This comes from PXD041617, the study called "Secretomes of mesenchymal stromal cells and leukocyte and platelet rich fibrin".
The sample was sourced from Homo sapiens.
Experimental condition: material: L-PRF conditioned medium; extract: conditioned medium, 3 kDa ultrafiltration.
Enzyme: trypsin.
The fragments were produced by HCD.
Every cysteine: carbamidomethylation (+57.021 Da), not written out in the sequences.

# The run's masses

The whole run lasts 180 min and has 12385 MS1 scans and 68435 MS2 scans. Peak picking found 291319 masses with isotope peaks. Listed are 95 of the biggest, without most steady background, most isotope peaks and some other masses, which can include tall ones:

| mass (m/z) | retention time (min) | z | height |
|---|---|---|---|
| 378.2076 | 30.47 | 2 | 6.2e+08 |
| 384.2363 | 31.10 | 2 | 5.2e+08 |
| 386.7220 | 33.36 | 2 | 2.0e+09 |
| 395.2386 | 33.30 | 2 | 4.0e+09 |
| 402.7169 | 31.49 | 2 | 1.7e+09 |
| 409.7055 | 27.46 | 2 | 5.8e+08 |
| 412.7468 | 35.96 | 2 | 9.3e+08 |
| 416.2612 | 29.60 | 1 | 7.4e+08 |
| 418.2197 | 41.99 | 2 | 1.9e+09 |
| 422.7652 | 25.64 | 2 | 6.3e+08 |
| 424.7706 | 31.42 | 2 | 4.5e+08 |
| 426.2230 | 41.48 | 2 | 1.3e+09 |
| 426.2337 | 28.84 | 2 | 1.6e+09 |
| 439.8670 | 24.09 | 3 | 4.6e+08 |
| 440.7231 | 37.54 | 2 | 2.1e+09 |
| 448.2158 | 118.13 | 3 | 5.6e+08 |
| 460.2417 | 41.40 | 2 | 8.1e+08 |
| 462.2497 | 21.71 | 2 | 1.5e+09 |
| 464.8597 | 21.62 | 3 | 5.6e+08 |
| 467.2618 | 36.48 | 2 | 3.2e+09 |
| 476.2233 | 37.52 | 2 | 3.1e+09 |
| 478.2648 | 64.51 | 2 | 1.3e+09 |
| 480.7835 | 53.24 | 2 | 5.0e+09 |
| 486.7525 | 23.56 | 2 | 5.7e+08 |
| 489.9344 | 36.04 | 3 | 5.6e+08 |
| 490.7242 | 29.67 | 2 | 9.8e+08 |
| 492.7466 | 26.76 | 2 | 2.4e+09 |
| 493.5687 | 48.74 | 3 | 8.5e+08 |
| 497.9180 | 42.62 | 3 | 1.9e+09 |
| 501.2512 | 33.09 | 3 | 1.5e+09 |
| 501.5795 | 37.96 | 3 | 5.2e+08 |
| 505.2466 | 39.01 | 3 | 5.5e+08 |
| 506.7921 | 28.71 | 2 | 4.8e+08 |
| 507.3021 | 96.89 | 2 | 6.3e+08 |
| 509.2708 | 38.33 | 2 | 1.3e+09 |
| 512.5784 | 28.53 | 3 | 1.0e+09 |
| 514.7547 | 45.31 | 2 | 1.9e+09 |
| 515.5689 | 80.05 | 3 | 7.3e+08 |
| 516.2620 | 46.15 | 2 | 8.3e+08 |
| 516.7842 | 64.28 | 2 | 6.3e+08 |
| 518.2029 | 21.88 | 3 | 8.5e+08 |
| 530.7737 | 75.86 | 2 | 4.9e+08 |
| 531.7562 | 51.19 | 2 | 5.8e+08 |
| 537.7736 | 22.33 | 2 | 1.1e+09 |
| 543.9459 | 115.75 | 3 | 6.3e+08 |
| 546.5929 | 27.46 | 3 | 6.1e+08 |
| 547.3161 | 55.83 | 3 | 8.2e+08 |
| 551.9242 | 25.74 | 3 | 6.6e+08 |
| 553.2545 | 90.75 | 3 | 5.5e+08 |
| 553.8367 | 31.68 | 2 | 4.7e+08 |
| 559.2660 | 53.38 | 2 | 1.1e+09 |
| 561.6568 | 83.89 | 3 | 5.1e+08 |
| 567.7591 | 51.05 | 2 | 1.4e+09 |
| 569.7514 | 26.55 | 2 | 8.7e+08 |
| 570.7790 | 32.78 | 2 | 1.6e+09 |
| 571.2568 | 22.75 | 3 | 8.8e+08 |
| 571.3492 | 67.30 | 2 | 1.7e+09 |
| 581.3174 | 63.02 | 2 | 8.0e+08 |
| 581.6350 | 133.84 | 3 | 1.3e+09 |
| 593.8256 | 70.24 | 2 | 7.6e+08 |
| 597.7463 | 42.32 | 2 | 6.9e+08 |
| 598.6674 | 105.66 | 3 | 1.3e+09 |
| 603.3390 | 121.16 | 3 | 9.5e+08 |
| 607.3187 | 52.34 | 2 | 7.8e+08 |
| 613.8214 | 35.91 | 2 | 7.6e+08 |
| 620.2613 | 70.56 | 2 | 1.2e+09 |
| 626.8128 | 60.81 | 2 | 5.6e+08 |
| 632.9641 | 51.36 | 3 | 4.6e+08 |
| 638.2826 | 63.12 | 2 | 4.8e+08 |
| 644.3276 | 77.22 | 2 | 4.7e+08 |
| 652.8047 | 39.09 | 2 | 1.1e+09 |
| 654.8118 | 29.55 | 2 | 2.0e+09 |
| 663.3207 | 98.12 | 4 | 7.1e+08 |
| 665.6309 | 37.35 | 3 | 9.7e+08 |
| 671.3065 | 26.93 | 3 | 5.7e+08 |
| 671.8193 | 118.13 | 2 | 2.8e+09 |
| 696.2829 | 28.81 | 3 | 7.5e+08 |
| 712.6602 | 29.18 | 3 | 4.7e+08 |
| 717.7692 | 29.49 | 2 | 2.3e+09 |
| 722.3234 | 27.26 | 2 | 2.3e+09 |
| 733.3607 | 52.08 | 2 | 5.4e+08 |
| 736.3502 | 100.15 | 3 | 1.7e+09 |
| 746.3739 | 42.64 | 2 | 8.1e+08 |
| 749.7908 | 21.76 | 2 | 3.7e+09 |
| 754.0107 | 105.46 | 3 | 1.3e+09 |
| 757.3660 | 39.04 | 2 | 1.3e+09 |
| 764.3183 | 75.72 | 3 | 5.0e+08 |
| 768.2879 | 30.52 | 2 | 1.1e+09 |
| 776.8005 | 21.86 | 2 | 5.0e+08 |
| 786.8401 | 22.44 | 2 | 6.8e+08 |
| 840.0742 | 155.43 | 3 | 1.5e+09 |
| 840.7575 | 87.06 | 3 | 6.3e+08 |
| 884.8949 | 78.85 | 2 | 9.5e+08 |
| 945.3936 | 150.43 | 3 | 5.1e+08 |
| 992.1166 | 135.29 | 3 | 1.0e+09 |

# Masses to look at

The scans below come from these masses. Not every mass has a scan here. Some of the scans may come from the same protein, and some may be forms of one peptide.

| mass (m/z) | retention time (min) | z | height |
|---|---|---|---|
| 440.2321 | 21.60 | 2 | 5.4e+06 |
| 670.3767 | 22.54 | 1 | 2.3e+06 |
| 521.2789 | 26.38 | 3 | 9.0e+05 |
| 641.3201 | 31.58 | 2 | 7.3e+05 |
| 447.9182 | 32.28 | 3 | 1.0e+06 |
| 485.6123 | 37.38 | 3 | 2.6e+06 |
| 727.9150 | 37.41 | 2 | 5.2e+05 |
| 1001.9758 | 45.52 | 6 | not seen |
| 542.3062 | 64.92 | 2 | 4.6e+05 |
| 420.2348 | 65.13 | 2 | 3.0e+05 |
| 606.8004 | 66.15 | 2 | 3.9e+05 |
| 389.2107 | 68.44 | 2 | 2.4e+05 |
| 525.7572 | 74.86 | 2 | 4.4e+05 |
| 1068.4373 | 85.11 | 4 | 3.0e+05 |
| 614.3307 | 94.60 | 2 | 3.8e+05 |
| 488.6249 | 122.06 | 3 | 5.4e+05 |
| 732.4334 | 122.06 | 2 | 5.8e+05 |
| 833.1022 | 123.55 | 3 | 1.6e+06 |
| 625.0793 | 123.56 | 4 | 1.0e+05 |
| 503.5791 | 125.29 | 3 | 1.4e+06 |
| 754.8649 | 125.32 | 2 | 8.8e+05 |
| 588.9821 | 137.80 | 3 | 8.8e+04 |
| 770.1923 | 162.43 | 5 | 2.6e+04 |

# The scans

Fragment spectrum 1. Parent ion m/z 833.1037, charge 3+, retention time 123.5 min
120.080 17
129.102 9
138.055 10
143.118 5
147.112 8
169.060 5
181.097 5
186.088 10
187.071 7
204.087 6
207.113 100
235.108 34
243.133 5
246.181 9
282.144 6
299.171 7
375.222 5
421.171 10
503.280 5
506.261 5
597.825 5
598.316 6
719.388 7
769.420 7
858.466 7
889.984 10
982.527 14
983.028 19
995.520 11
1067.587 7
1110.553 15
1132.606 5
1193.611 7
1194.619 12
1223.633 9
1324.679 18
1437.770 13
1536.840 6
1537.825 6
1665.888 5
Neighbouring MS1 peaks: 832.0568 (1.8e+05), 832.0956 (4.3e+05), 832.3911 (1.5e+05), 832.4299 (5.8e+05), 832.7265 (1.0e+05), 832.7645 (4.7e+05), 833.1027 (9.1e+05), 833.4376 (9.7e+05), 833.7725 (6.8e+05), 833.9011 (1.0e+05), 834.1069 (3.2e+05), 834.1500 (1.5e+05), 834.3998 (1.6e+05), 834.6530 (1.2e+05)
Explained peaks: 147.112 is y1 +K | 246.181 is y2 +V | 375.222 is y3 +E | 503.280 is y4 +Q | 858.466 is y7 +NQL | 995.520 is y8 +H | 1110.553 is y9 +D | 1223.633 is y10 +L | 1324.679 is y11 +T | 1437.770 is y12 +L | 719.388 is y12²⁺ | 1536.840 is y13 +V | 1665.888 is y14 +E | 889.984 is y15²⁺ +L | 982.527 is y17²⁺ +GQ | 1067.587 is y19²⁺ +GL | 235.108 is b2 +SF | 421.171 is b4 +EG | 129.102 is y1-H2O | 207.113 is a2 | 169.060 is internal EG-H2O | 186.088 is internal GQ | 187.071 is internal EG | 243.133 is internal LE | 299.171 is internal LGQ | 120.080 is immonium F | 983.028 is y17²⁺ 13C
Candidates:
- SFEGLGQLEVLTLDHNQLQEVK | secure
Protein: Insulin-like growth factor-binding protein complex acid labile subunit (IGFALS, P35858)

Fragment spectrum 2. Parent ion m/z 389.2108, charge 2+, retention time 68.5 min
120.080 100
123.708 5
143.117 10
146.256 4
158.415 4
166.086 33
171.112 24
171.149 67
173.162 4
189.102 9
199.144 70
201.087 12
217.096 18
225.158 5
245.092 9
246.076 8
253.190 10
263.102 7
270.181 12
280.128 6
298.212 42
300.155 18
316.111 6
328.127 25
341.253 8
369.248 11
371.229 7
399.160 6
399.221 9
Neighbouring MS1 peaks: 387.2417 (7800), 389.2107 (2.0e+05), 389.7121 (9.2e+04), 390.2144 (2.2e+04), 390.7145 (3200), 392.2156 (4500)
Explained peaks: 166.086 is y1 +F | 280.128 is y2 +N | 199.144 is b2 +VV | 298.212 is b3 +V | 369.248 is b4 +A | 263.102 is y2-NH3 | 171.149 is a2 | 341.253 is a4 | 143.117 is internal VA-CO | 171.112 is internal VA | 201.087 is internal AE | 270.181 is internal VVA | 300.155 is internal VAE | 399.221 is internal VVAE | 120.080 is immonium F
Candidates:
- VVVAENF | probable
Protein: Protein disulfide-isomerase A3 (PDIA3, P30101)

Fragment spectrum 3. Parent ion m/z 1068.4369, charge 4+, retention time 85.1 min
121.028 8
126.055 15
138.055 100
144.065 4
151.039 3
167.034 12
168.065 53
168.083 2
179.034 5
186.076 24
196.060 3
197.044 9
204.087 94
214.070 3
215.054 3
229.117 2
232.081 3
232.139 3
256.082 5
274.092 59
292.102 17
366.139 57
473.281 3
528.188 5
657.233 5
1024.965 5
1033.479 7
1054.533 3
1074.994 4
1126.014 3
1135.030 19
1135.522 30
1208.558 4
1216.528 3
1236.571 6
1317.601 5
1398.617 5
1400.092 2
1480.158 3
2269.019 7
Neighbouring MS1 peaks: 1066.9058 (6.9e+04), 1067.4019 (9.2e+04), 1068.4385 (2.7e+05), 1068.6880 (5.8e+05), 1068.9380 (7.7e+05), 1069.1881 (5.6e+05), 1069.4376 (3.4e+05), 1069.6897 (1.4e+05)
Explained peaks: 232.139 is y2 +GR | 473.281 is y4 +LQ | 1054.533 is y10 | 229.117 is b2 +DI | 138.055 is HexNAc fragment oxonium | 144.065 is HexNAc fragment oxonium | 168.065 is HexNAc-2H2O oxonium | 186.076 is HexNAc-H2O oxonium | 204.087 is HexNAc oxonium | 274.092 is NeuAc-H2O oxonium | 292.102 is NeuAc oxonium | 366.139 is HexHexNAc oxonium | 528.188 is Hex2HexNAc oxonium | 657.233 is HexHexNAcNeuAc oxonium | 1033.479 is Y0²⁺ | 1135.030 is Y1²⁺ | 1236.571 is Y2²⁺ | 1317.601 is Y3²⁺ | 1398.617 is Y4²⁺ | 2269.019 is Y1
Candidates:
- DIVEYYNDSNGSHVLQGR plus an N-glycan near 2205 Da; its composition is open | probable
Protein: Zinc-alpha-2-glycoprotein (AZGP1, P25311)

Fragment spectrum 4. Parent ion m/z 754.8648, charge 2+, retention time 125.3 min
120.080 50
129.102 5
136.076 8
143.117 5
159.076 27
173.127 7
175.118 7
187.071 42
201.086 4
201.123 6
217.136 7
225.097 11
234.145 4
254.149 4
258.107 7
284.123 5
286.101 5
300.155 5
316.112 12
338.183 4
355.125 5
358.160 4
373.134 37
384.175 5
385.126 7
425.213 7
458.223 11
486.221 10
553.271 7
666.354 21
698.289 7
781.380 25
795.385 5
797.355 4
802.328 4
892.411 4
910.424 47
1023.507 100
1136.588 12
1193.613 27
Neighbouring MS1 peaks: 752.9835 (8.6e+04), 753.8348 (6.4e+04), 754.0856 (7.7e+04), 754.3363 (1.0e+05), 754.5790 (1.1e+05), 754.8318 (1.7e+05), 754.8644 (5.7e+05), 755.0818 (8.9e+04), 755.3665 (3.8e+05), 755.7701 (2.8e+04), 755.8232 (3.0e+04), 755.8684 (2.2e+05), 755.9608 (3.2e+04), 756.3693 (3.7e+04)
Explained peaks: 175.118 is y1 +R | 338.183 is y2 +Y | 425.213 is y3 +S | 553.271 is y4 +Q | 666.354 is y5 +L | 781.380 is y6 +D | 910.424 is y7 +E | 1023.507 is y8 +L | 1136.588 is y9 +I | 1193.613 is y10 +G | 187.071 is b2 +DA | 316.112 is b3 +E | 373.134 is b4 +G | 486.221 is b5 +I | 892.411 is y7-H2O | 355.125 is b4-H2O | 159.076 is a2 | 458.223 is a5 | 201.086 is internal AE | 258.107 is internal AEG | 300.155 is internal EGI | 358.160 is internal LED | 136.076 is immonium Y
Candidates:
- DAEGILEDLQSYR | secure
Protein: CYFIP-related Rac1 interactor B (CYRIB, Q9NUQ9)

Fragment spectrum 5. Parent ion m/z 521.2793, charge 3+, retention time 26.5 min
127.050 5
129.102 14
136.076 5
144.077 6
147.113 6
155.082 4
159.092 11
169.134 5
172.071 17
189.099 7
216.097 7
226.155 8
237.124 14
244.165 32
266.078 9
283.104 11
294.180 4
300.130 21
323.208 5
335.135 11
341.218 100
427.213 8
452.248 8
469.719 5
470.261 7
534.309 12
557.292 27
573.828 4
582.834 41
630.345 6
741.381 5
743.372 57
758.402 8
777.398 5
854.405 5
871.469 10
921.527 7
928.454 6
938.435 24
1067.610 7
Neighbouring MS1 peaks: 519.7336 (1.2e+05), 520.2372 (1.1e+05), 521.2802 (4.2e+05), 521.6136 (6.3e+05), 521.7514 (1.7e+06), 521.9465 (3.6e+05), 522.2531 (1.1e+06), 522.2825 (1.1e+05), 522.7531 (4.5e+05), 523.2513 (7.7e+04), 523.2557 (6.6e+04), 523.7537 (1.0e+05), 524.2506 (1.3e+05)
Explained peaks: 147.113 is y1 +K | 244.165 is y2 +P | 630.345 is y5 +EEK | 758.402 is y6 +Q | 1067.610 is y9 +PVI | 534.309 is y9²⁺ | 582.834 is y10²⁺ +P | 129.102 is y1-H2O | 226.155 is y2-H2O | 741.381 is y6-NH3 | 573.828 is y10-H2O²⁺ | 155.082 is a2 | 294.180 is internal PPV | 341.218 is internal VIQ | 470.261 is internal VIQE
Candidates:
- (pyro)-EATNPPVIQEEKPK | outside chance
Protein: Protein disulfide-isomerase A3 (PDIA3, P30101), if the peptide is right

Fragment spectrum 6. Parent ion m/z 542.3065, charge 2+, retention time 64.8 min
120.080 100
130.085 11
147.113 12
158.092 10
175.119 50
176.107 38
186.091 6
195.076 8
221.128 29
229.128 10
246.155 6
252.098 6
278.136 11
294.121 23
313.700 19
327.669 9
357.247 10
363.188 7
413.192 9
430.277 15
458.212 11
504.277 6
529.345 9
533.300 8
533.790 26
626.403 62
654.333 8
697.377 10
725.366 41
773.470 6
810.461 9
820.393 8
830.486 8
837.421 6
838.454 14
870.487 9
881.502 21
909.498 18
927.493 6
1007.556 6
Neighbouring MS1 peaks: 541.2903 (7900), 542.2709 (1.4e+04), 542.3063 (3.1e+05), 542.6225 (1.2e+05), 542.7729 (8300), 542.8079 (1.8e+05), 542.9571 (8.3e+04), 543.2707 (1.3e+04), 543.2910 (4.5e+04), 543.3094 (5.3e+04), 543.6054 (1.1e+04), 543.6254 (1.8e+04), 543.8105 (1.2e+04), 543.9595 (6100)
Explained peaks: 175.119 is y1 +R | 246.155 is y2 +A | 430.277 is y4 +AL | 529.345 is y5 +V | 626.403 is y6 +P | 313.700 is y6²⁺ | 773.470 is y7 +F | 830.486 is y8 +G | 927.493 is y9 +N(-nh3) | 458.212 is b4 | 278.136 is b5²⁺ +P | 654.333 is b6 +V | 327.669 is b6²⁺ | 725.366 is b7 +A | 363.188 is b7²⁺ | 838.454 is b8 +L | 909.498 is b9 +A | 158.092 is y1-NH3 | 229.128 is y2-NH3 | 294.121 is b3-NH3 | 697.377 is a7 | 810.461 is a8 | 881.502 is a9 | 533.300 is p-H2O²⁺ | 533.790 is p-NH3²⁺ | 120.080 is immonium F
Candidates:
- RN(-nh3)GFPVALAR | favoured
Protein: Myeloperoxidase (MPO, P05164), if the peptide is right

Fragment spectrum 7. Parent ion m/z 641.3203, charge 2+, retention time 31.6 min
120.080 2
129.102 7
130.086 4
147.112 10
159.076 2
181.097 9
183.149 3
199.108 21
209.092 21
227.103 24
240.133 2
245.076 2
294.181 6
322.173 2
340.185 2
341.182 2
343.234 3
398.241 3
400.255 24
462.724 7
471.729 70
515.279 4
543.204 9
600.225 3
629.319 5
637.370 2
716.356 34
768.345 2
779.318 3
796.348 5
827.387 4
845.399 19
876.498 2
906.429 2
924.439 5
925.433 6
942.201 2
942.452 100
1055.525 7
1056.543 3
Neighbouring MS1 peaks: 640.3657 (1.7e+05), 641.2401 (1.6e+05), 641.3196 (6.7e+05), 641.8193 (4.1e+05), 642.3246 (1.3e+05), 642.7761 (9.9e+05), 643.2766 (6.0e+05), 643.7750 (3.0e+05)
Explained peaks: 147.112 is y1 +K | 343.234 is y3 +PV | 400.255 is y4 +G | 515.279 is y5 +D | 629.319 is y6 +N | 716.356 is y7 +S | 845.399 is y8 +E | 942.452 is y9 +P | 471.729 is y9²⁺ | 1055.525 is y10 +I | 227.103 is b2 +EP | 340.185 is b3 +I | 129.102 is y1-H2O | 130.086 is y1-NH3 | 827.387 is y8-H2O | 924.439 is y9-H2O | 925.433 is y9-NH3 | 462.724 is y9-H2O²⁺ | 209.092 is b2-H2O | 322.173 is b3-H2O | 199.108 is a2 | 543.204 is internal PESND | 600.225 is internal PESNDG
Candidates:
- EPIPESNDGPVK | secure
Protein: Protein disulfide-isomerase A3 (PDIA3, P30101)

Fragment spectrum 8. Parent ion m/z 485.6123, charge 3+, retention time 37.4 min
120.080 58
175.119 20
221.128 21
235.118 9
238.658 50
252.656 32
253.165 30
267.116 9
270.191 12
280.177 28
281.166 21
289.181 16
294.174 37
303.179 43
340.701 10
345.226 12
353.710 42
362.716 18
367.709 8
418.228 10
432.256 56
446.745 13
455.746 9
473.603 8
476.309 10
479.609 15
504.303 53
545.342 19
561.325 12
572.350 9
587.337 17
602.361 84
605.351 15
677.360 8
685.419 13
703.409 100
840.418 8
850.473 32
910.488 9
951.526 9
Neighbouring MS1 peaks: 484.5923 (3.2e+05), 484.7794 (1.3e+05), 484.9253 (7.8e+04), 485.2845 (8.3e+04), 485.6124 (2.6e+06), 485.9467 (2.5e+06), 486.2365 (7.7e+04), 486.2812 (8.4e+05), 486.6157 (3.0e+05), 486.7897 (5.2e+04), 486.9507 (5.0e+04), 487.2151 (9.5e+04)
Explained peaks: 175.119 is y1 +R | 345.226 is y3 +GL | 432.256 is y4 +S | 545.342 is y5 +L | 602.361 is y6 +G | 703.409 is y7 +T | 850.473 is y8 +F | 951.526 is y9 +T | 270.191 is b2 +IR | 504.303 is b4 +PH | 252.656 is b4²⁺ | 605.351 is b5 +T | 303.179 is b5²⁺ | 910.488 is b8 +FTG | 455.746 is b8²⁺ | 253.165 is b2-NH3 | 587.337 is b5-H2O | 294.174 is b5-H2O²⁺ | 367.709 is b6-H2O²⁺ | 418.228 is b7-H2O²⁺ | 446.745 is b8-H2O²⁺ | 476.309 is a4 | 479.609 is p-H2O³⁺ | 235.118 is internal PH | 120.080 is immonium F
Candidates:
- IRPHTFTGLSGLR | secure
Protein: Insulin-like growth factor-binding protein complex acid labile subunit (IGFALS, P35858)

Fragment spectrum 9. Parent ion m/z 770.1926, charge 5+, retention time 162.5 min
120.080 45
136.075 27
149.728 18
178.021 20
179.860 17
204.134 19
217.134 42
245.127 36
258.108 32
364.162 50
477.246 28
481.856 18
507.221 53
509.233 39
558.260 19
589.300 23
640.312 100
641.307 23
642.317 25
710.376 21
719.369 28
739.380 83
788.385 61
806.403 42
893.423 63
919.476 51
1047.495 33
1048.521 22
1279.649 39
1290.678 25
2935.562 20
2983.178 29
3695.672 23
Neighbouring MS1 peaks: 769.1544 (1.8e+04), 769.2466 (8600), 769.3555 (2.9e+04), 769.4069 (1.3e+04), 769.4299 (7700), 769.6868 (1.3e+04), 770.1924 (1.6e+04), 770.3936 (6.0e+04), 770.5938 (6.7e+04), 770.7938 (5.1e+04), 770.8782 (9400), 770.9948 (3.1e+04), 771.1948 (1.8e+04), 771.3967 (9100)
Explained peaks: 204.134 is y2 +GK | 364.162 is y3 +C | 477.246 is y4 +L | 640.312 is y5 +Y | 739.380 is y6 +V | 1279.649 is y11 | 893.423 is y15²⁺ | 509.233 is b4 | 719.369 is b6 +PL | 806.403 is b7 +S | 919.476 is b8 +L | 788.385 is b7-H2O | 217.134 is internal PF-CO | 245.127 is internal PF | 258.108 is internal QE | 507.221 is internal PFFD | 120.080 is immonium F | 136.075 is immonium Y
Candidates:
- HLEEPLSLQELDTSSGVLLPFFDPDTNIVYLCGK | probable
Protein: Coronin-1A (CORO1A, P31146)

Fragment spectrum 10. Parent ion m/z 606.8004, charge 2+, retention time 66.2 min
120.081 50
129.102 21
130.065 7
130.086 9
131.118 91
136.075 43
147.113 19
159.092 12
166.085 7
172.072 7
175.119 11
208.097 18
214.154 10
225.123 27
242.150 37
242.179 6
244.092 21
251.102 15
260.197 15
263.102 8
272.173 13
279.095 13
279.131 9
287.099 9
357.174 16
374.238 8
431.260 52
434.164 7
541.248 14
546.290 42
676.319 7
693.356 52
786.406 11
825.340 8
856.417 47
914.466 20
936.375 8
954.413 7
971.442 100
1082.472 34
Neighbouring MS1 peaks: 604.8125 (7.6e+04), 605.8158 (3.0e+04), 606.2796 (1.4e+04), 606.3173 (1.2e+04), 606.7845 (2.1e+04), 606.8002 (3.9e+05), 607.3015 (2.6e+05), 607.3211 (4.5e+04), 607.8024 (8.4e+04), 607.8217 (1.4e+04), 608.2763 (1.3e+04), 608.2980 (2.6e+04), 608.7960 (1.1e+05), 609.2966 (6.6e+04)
Explained peaks: 147.113 is y1 +K | 260.197 is y2 +L | 374.238 is y3 +N | 431.260 is y4 +G | 546.290 is y5 +D | 693.356 is y6 +F | 856.417 is y7 +Y | 971.442 is y8 +D | 242.150 is b2 +LQ | 357.174 is b3 +D | 129.102 is y1-H2O | 130.086 is y1-NH3 | 676.319 is y6-NH3 | 954.413 is y8-NH3 | 1082.472 is y9-NH3 | 541.248 is y9-H2O²⁺ | 225.123 is b2-NH3 | 936.375 is b8-NH3 | 214.154 is a2 | 172.072 is internal GN | 244.092 is internal QD | 251.102 is internal DY-CO | 263.102 is internal FD | 279.095 is internal DY | 287.099 is internal DGN | 434.164 is internal FDGN | 120.081 is immonium F | 136.075 is immonium Y
Candidates:
- LQDYFDGNLK | secure
Protein: Protein disulfide-isomerase A3 (PDIA3, P30101)

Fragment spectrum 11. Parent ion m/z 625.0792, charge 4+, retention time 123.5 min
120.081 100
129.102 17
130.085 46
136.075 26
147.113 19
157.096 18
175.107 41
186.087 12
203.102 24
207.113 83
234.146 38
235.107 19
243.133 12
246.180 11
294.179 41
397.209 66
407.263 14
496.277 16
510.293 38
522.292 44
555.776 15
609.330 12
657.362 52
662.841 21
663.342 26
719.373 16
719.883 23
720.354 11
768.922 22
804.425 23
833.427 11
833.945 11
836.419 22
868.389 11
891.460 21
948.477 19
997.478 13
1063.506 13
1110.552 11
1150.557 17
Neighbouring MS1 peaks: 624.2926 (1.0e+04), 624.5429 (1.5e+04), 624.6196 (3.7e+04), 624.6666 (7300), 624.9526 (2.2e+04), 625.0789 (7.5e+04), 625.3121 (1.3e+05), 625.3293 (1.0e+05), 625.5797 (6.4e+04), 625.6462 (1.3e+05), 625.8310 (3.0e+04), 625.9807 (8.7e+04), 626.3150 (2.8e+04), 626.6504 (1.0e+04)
The same neutral mass as scan 1, in a different charge state and at about the same time. The peaks in common include that scan's b2, y1, y2 and y9.
Explained peaks: 147.113 is y1 +K | 246.180 is y2 +V | 1110.552 is y9 | 555.776 is y9²⁺ | 662.841 is y11²⁺ +TL | 768.922 is y13²⁺ +VL | 833.427 is y14²⁺ +E | 235.107 is b2 +SF | 129.102 is y1-H2O | 130.085 is y1-NH3 | 207.113 is a2 | 120.081 is immonium F | 663.342 is y11²⁺ 13C
Candidates:
- SFEGLGQLEVLTLDHNQLQEVK | probable
Protein: Insulin-like growth factor-binding protein complex acid labile subunit (IGFALS, P35858)

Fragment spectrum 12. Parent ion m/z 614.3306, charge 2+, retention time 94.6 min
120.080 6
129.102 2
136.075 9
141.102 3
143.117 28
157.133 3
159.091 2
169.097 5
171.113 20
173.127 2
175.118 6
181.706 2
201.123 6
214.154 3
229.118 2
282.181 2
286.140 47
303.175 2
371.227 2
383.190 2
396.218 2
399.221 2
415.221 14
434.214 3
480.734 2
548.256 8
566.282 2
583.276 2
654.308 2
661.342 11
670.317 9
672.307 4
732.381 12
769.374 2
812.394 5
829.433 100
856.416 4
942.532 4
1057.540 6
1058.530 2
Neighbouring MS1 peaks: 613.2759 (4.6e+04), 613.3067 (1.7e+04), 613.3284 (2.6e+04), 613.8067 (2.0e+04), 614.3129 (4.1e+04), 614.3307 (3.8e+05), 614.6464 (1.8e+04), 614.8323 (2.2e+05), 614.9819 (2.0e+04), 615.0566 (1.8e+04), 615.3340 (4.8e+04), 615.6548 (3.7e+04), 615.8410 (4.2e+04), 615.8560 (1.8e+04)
Explained peaks: 175.118 is y1 +R | 303.175 is y2 +Q | 434.214 is y3 +M | 548.256 is y4 +N | 661.342 is y5 +L | 732.381 is y6 +A | 829.433 is y7 +P | 415.221 is y7²⁺ | 942.532 is y8 +L | 1057.540 is y9 +D | 171.113 is b2 +GL | 286.140 is b3 +D | 399.221 is b4 +L | 812.394 is y7-NH3 | 143.117 is a2 | 371.227 is a4 | 141.102 is internal PA-CO | 169.097 is internal PA | 201.123 is internal LD-CO | 229.118 is internal LD | 282.181 is internal LPA
Candidates:
- GLDLPALNMQR | secure
Protein: Myeloperoxidase (MPO, P05164)

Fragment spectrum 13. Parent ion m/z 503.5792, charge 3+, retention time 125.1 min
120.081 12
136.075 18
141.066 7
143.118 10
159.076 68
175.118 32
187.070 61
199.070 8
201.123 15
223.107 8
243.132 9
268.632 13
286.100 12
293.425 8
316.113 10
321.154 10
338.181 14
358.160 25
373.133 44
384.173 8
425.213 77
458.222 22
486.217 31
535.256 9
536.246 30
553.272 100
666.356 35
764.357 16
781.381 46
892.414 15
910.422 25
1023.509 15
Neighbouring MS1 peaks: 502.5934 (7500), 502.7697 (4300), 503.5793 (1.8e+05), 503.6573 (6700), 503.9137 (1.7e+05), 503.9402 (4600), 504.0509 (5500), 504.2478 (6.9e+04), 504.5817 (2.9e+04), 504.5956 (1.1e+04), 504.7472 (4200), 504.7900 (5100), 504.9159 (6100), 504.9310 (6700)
Same neutral mass as scan 4, in a different charge state and at about the same time. The peaks in common include that scan's y1, y2, y3, y4, y5, y6, y7 and y8.
Explained peaks: 175.118 is y1 +R | 338.181 is y2 +Y | 425.213 is y3 +S | 553.272 is y4 +Q | 666.356 is y5 +L | 781.381 is y6 +D | 910.422 is y7 +E | 1023.509 is y8 +L | 187.070 is b2 +DA | 316.113 is b3 +E | 373.133 is b4 +G | 486.217 is b5 +I | 321.154 is y2-NH3 | 535.256 is y4-H2O | 536.246 is y4-NH3 | 764.357 is y6-NH3 | 892.414 is y7-H2O | 159.076 is a2 | 458.222 is a5 | 243.132 is internal LE | 358.160 is internal LED | 136.075 is immonium Y
Candidates:
- DAEGILEDLQSYR | secure
Protein: CYFIP-related Rac1 interactor B (CYRIB, Q9NUQ9)

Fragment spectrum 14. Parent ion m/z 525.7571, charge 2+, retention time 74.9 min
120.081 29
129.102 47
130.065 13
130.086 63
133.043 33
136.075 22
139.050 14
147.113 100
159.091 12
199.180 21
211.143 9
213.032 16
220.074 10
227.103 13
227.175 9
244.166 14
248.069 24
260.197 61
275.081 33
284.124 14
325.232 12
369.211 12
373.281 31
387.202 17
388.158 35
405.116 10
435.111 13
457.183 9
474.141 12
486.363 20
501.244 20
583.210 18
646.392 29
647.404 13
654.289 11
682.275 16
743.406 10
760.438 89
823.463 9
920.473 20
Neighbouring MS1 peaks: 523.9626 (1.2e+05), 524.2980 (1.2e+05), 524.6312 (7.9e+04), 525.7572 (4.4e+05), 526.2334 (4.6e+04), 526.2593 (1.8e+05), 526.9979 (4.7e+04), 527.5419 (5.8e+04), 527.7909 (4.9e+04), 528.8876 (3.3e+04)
Explained peaks: no assignments
Candidates: no confident match

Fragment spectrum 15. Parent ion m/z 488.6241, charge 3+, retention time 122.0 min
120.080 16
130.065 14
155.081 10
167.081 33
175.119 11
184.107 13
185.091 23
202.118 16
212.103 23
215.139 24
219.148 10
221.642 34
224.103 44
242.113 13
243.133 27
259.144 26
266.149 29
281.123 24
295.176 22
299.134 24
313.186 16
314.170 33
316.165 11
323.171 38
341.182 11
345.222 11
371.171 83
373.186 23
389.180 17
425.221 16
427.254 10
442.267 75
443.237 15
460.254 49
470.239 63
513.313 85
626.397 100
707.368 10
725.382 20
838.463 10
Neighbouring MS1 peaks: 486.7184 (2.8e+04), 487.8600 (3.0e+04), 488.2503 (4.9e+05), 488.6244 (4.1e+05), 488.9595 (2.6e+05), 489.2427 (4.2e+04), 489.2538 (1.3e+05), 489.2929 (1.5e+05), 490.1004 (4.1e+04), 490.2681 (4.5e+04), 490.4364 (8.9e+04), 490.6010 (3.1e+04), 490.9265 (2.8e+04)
Explained peaks: 175.119 is y1 +R | 345.222 is y3 +LG | 221.642 is y4²⁺ +P | 513.313 is y5 +A | 626.397 is y6 +L | 243.133 is b2 +LE | 314.170 is b3 +A | 427.254 is b4 +L | 725.382 is b7 +PNS | 838.463 is b8 +L | 707.368 is b7-H2O | 215.139 is a2 | 281.123 is internal PNS-H2O | 299.134 is internal PNS
Candidates:
- LEALPNSLLAPLGR | secure
Protein: Insulin-like growth factor-binding protein complex acid labile subunit (IGFALS, P35858)

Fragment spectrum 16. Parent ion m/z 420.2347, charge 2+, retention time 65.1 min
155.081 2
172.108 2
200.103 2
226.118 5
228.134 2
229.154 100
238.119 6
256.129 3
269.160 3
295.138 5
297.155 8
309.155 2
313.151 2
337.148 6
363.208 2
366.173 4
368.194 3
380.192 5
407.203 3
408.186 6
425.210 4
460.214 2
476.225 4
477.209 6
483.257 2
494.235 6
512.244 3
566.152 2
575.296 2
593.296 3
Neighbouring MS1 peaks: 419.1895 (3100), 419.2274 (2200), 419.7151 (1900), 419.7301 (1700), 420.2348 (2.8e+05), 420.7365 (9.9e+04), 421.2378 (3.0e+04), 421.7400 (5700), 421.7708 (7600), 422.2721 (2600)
Explained peaks: 229.154 is y2 +PL | 200.103 is b2 +QA | 425.210 is b5 +GPA | 512.244 is b6 +S | 337.148 is b4-NH3 | 407.203 is b5-H2O | 408.186 is b5-NH3 | 494.235 is b6-H2O | 593.296 is b7-H2O | 172.108 is a2 | 155.081 is internal GP | 226.118 is internal AGP | 238.119 is internal PAS-H2O | 256.129 is internal PAS | 297.155 is internal AGPA | 313.151 is internal GPAS
Candidates:
- QAGPASVPL | secure
Protein: Protein disulfide-isomerase A3 (PDIA3, P30101)

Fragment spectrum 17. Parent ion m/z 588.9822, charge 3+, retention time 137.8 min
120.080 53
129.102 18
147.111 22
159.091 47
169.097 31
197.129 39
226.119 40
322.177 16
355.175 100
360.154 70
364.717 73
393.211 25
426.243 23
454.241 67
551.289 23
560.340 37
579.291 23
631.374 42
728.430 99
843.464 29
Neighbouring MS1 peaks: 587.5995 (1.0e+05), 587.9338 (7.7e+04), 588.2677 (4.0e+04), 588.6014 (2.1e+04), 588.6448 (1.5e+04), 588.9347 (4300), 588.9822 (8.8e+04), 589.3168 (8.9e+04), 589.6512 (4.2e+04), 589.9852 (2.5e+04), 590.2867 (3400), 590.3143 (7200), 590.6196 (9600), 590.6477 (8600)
Explained peaks: 147.111 is y1 +K | 560.340 is y5 | 631.374 is y6 +A | 728.430 is y7 +P | 364.717 is y7²⁺ | 843.464 is y8 +D | 322.177 is b3 +(pyro)-EIP | 393.211 is b4 +A | 579.291 is b5 +W | 129.102 is y1-H2O | 197.129 is a2 | 169.097 is internal PA | 355.175 is internal PAW | 360.154 is internal PFD | 454.241 is internal PAWV | 120.080 is immonium F | 159.091 is immonium W
Candidates:
- (pyro)-EIPAWVPFDPAAQITK | favoured
Protein: Zinc-alpha-2-glycoprotein (AZGP1, P25311), if the peptide is right

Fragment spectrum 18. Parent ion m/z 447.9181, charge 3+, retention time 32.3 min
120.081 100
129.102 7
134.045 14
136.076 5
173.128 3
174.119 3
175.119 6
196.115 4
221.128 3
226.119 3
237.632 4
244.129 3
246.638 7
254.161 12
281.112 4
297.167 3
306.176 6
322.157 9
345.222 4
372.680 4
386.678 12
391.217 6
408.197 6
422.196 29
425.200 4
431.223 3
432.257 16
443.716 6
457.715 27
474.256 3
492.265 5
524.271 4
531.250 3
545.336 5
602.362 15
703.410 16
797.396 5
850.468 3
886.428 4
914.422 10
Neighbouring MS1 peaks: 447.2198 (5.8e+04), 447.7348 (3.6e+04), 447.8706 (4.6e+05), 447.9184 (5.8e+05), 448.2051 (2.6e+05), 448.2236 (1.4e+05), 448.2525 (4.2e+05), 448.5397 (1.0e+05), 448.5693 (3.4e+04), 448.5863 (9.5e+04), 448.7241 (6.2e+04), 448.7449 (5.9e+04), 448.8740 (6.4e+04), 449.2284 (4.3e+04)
Compared with scan 8, the neutral mass is about 113.08 Da lighter. Recurring here: scan 8's y1, y3, y4, y5, y6, y7 and y8. Shifted by that mass, divided by the ion's charge: scan 8's b4 to 391.217 (b3 here), b4²⁺ to 196.115 (b3²⁺ here), b5 to 492.265 (b4 here), b5²⁺ to 246.638 (b4²⁺ here), b8 to 797.396 (b7 here).
Explained peaks: 175.119 is y1 +R | 345.222 is y3 +GL | 432.257 is y4 +S | 545.336 is y5 +L | 602.362 is y6 +G | 703.410 is y7 +T | 850.468 is y8 +F | 254.161 is b2 +RP | 391.217 is b3 +H | 196.115 is b3²⁺ | 492.265 is b4 +T | 246.638 is b4²⁺ | 797.396 is b7 +FTG | 474.256 is b4-H2O | 237.632 is b4-H2O²⁺ | 120.081 is immonium F
Candidates:
- RPHTFTGLSGLR | secure
Protein: Insulin-like growth factor-binding protein complex acid labile subunit (IGFALS, P35858)

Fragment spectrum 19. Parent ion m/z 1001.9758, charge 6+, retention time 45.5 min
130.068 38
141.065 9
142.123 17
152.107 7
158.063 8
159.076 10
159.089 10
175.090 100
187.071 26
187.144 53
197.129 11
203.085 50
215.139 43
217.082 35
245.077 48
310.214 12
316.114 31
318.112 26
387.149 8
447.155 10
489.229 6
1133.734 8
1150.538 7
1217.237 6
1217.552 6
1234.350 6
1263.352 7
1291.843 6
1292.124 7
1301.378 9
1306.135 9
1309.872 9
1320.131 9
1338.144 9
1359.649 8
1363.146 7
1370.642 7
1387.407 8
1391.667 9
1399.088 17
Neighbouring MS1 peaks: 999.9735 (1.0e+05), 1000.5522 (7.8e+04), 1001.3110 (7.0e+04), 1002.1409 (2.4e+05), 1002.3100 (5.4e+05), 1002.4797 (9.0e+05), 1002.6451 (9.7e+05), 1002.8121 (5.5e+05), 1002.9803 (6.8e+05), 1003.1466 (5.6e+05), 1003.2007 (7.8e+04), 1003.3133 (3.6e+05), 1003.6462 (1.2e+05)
Explained peaks: no assignments
Candidates: unknown

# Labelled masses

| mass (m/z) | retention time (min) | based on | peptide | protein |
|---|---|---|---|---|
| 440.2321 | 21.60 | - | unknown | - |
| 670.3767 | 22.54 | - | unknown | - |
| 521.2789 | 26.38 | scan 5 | (pyro)-EATNPPVIQEEKPK (only a guess) | PDIA3, if the peptide is right |
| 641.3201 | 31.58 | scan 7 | EPIPESNDGPVK | PDIA3 |
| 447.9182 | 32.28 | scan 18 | RPHTFTGLSGLR | IGFALS |
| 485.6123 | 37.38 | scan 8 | IRPHTFTGLSGLR | IGFALS |
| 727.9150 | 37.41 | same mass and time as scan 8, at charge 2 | IRPHTFTGLSGLR | IGFALS |
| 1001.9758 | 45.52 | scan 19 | unknown | - |
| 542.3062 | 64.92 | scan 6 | RN(-nh3)GFPVALAR (uncertain) | MPO, if the peptide is right |
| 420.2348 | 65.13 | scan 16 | QAGPASVPL | PDIA3 |
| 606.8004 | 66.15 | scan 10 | LQDYFDGNLK | PDIA3 |
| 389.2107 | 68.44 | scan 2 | VVVAENF | PDIA3 |
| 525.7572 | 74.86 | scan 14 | unknown | - |
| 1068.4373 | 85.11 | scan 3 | DIVEYYNDSNGSHVLQGR carrying about 2205 Da of N-glycan of unsettled composition | AZGP1 |
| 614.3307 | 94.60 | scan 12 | GLDLPALNMQR | MPO |
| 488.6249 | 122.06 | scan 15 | LEALPNSLLAPLGR | IGFALS |
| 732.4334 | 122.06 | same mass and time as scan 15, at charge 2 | LEALPNSLLAPLGR | IGFALS |
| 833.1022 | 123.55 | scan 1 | SFEGLGQLEVLTLDHNQLQEVK | IGFALS |
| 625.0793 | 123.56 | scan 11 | SFEGLGQLEVLTLDHNQLQEVK | IGFALS |
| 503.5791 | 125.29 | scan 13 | DAEGILEDLQSYR | CYRIB |
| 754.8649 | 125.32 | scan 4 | DAEGILEDLQSYR | CYRIB |
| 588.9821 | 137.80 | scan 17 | (pyro)-EIPAWVPFDPAAQITK (uncertain) | AZGP1, if the peptide is right |
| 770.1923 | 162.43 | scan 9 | HLEEPLSLQELDTSSGVLLPFFDPDTNIVYLCGK | CORO1A |

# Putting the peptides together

- Scans 1, 8, 11, 15 and 18: 4 peptides of Insulin-like growth factor-binding protein complex acid labile subunit (IGFALS, P35858). These scans cover residues 333-354, 401-413 and 494-507 of its 605 residues.
- Scans 2, 7, 10 and 16: 4 peptides of Protein disulfide-isomerase A3 (PDIA3, P30101). These scans cover residues 131-139, 353-362 and 368-386 of its 505 residues. Scan 5 may belong here too.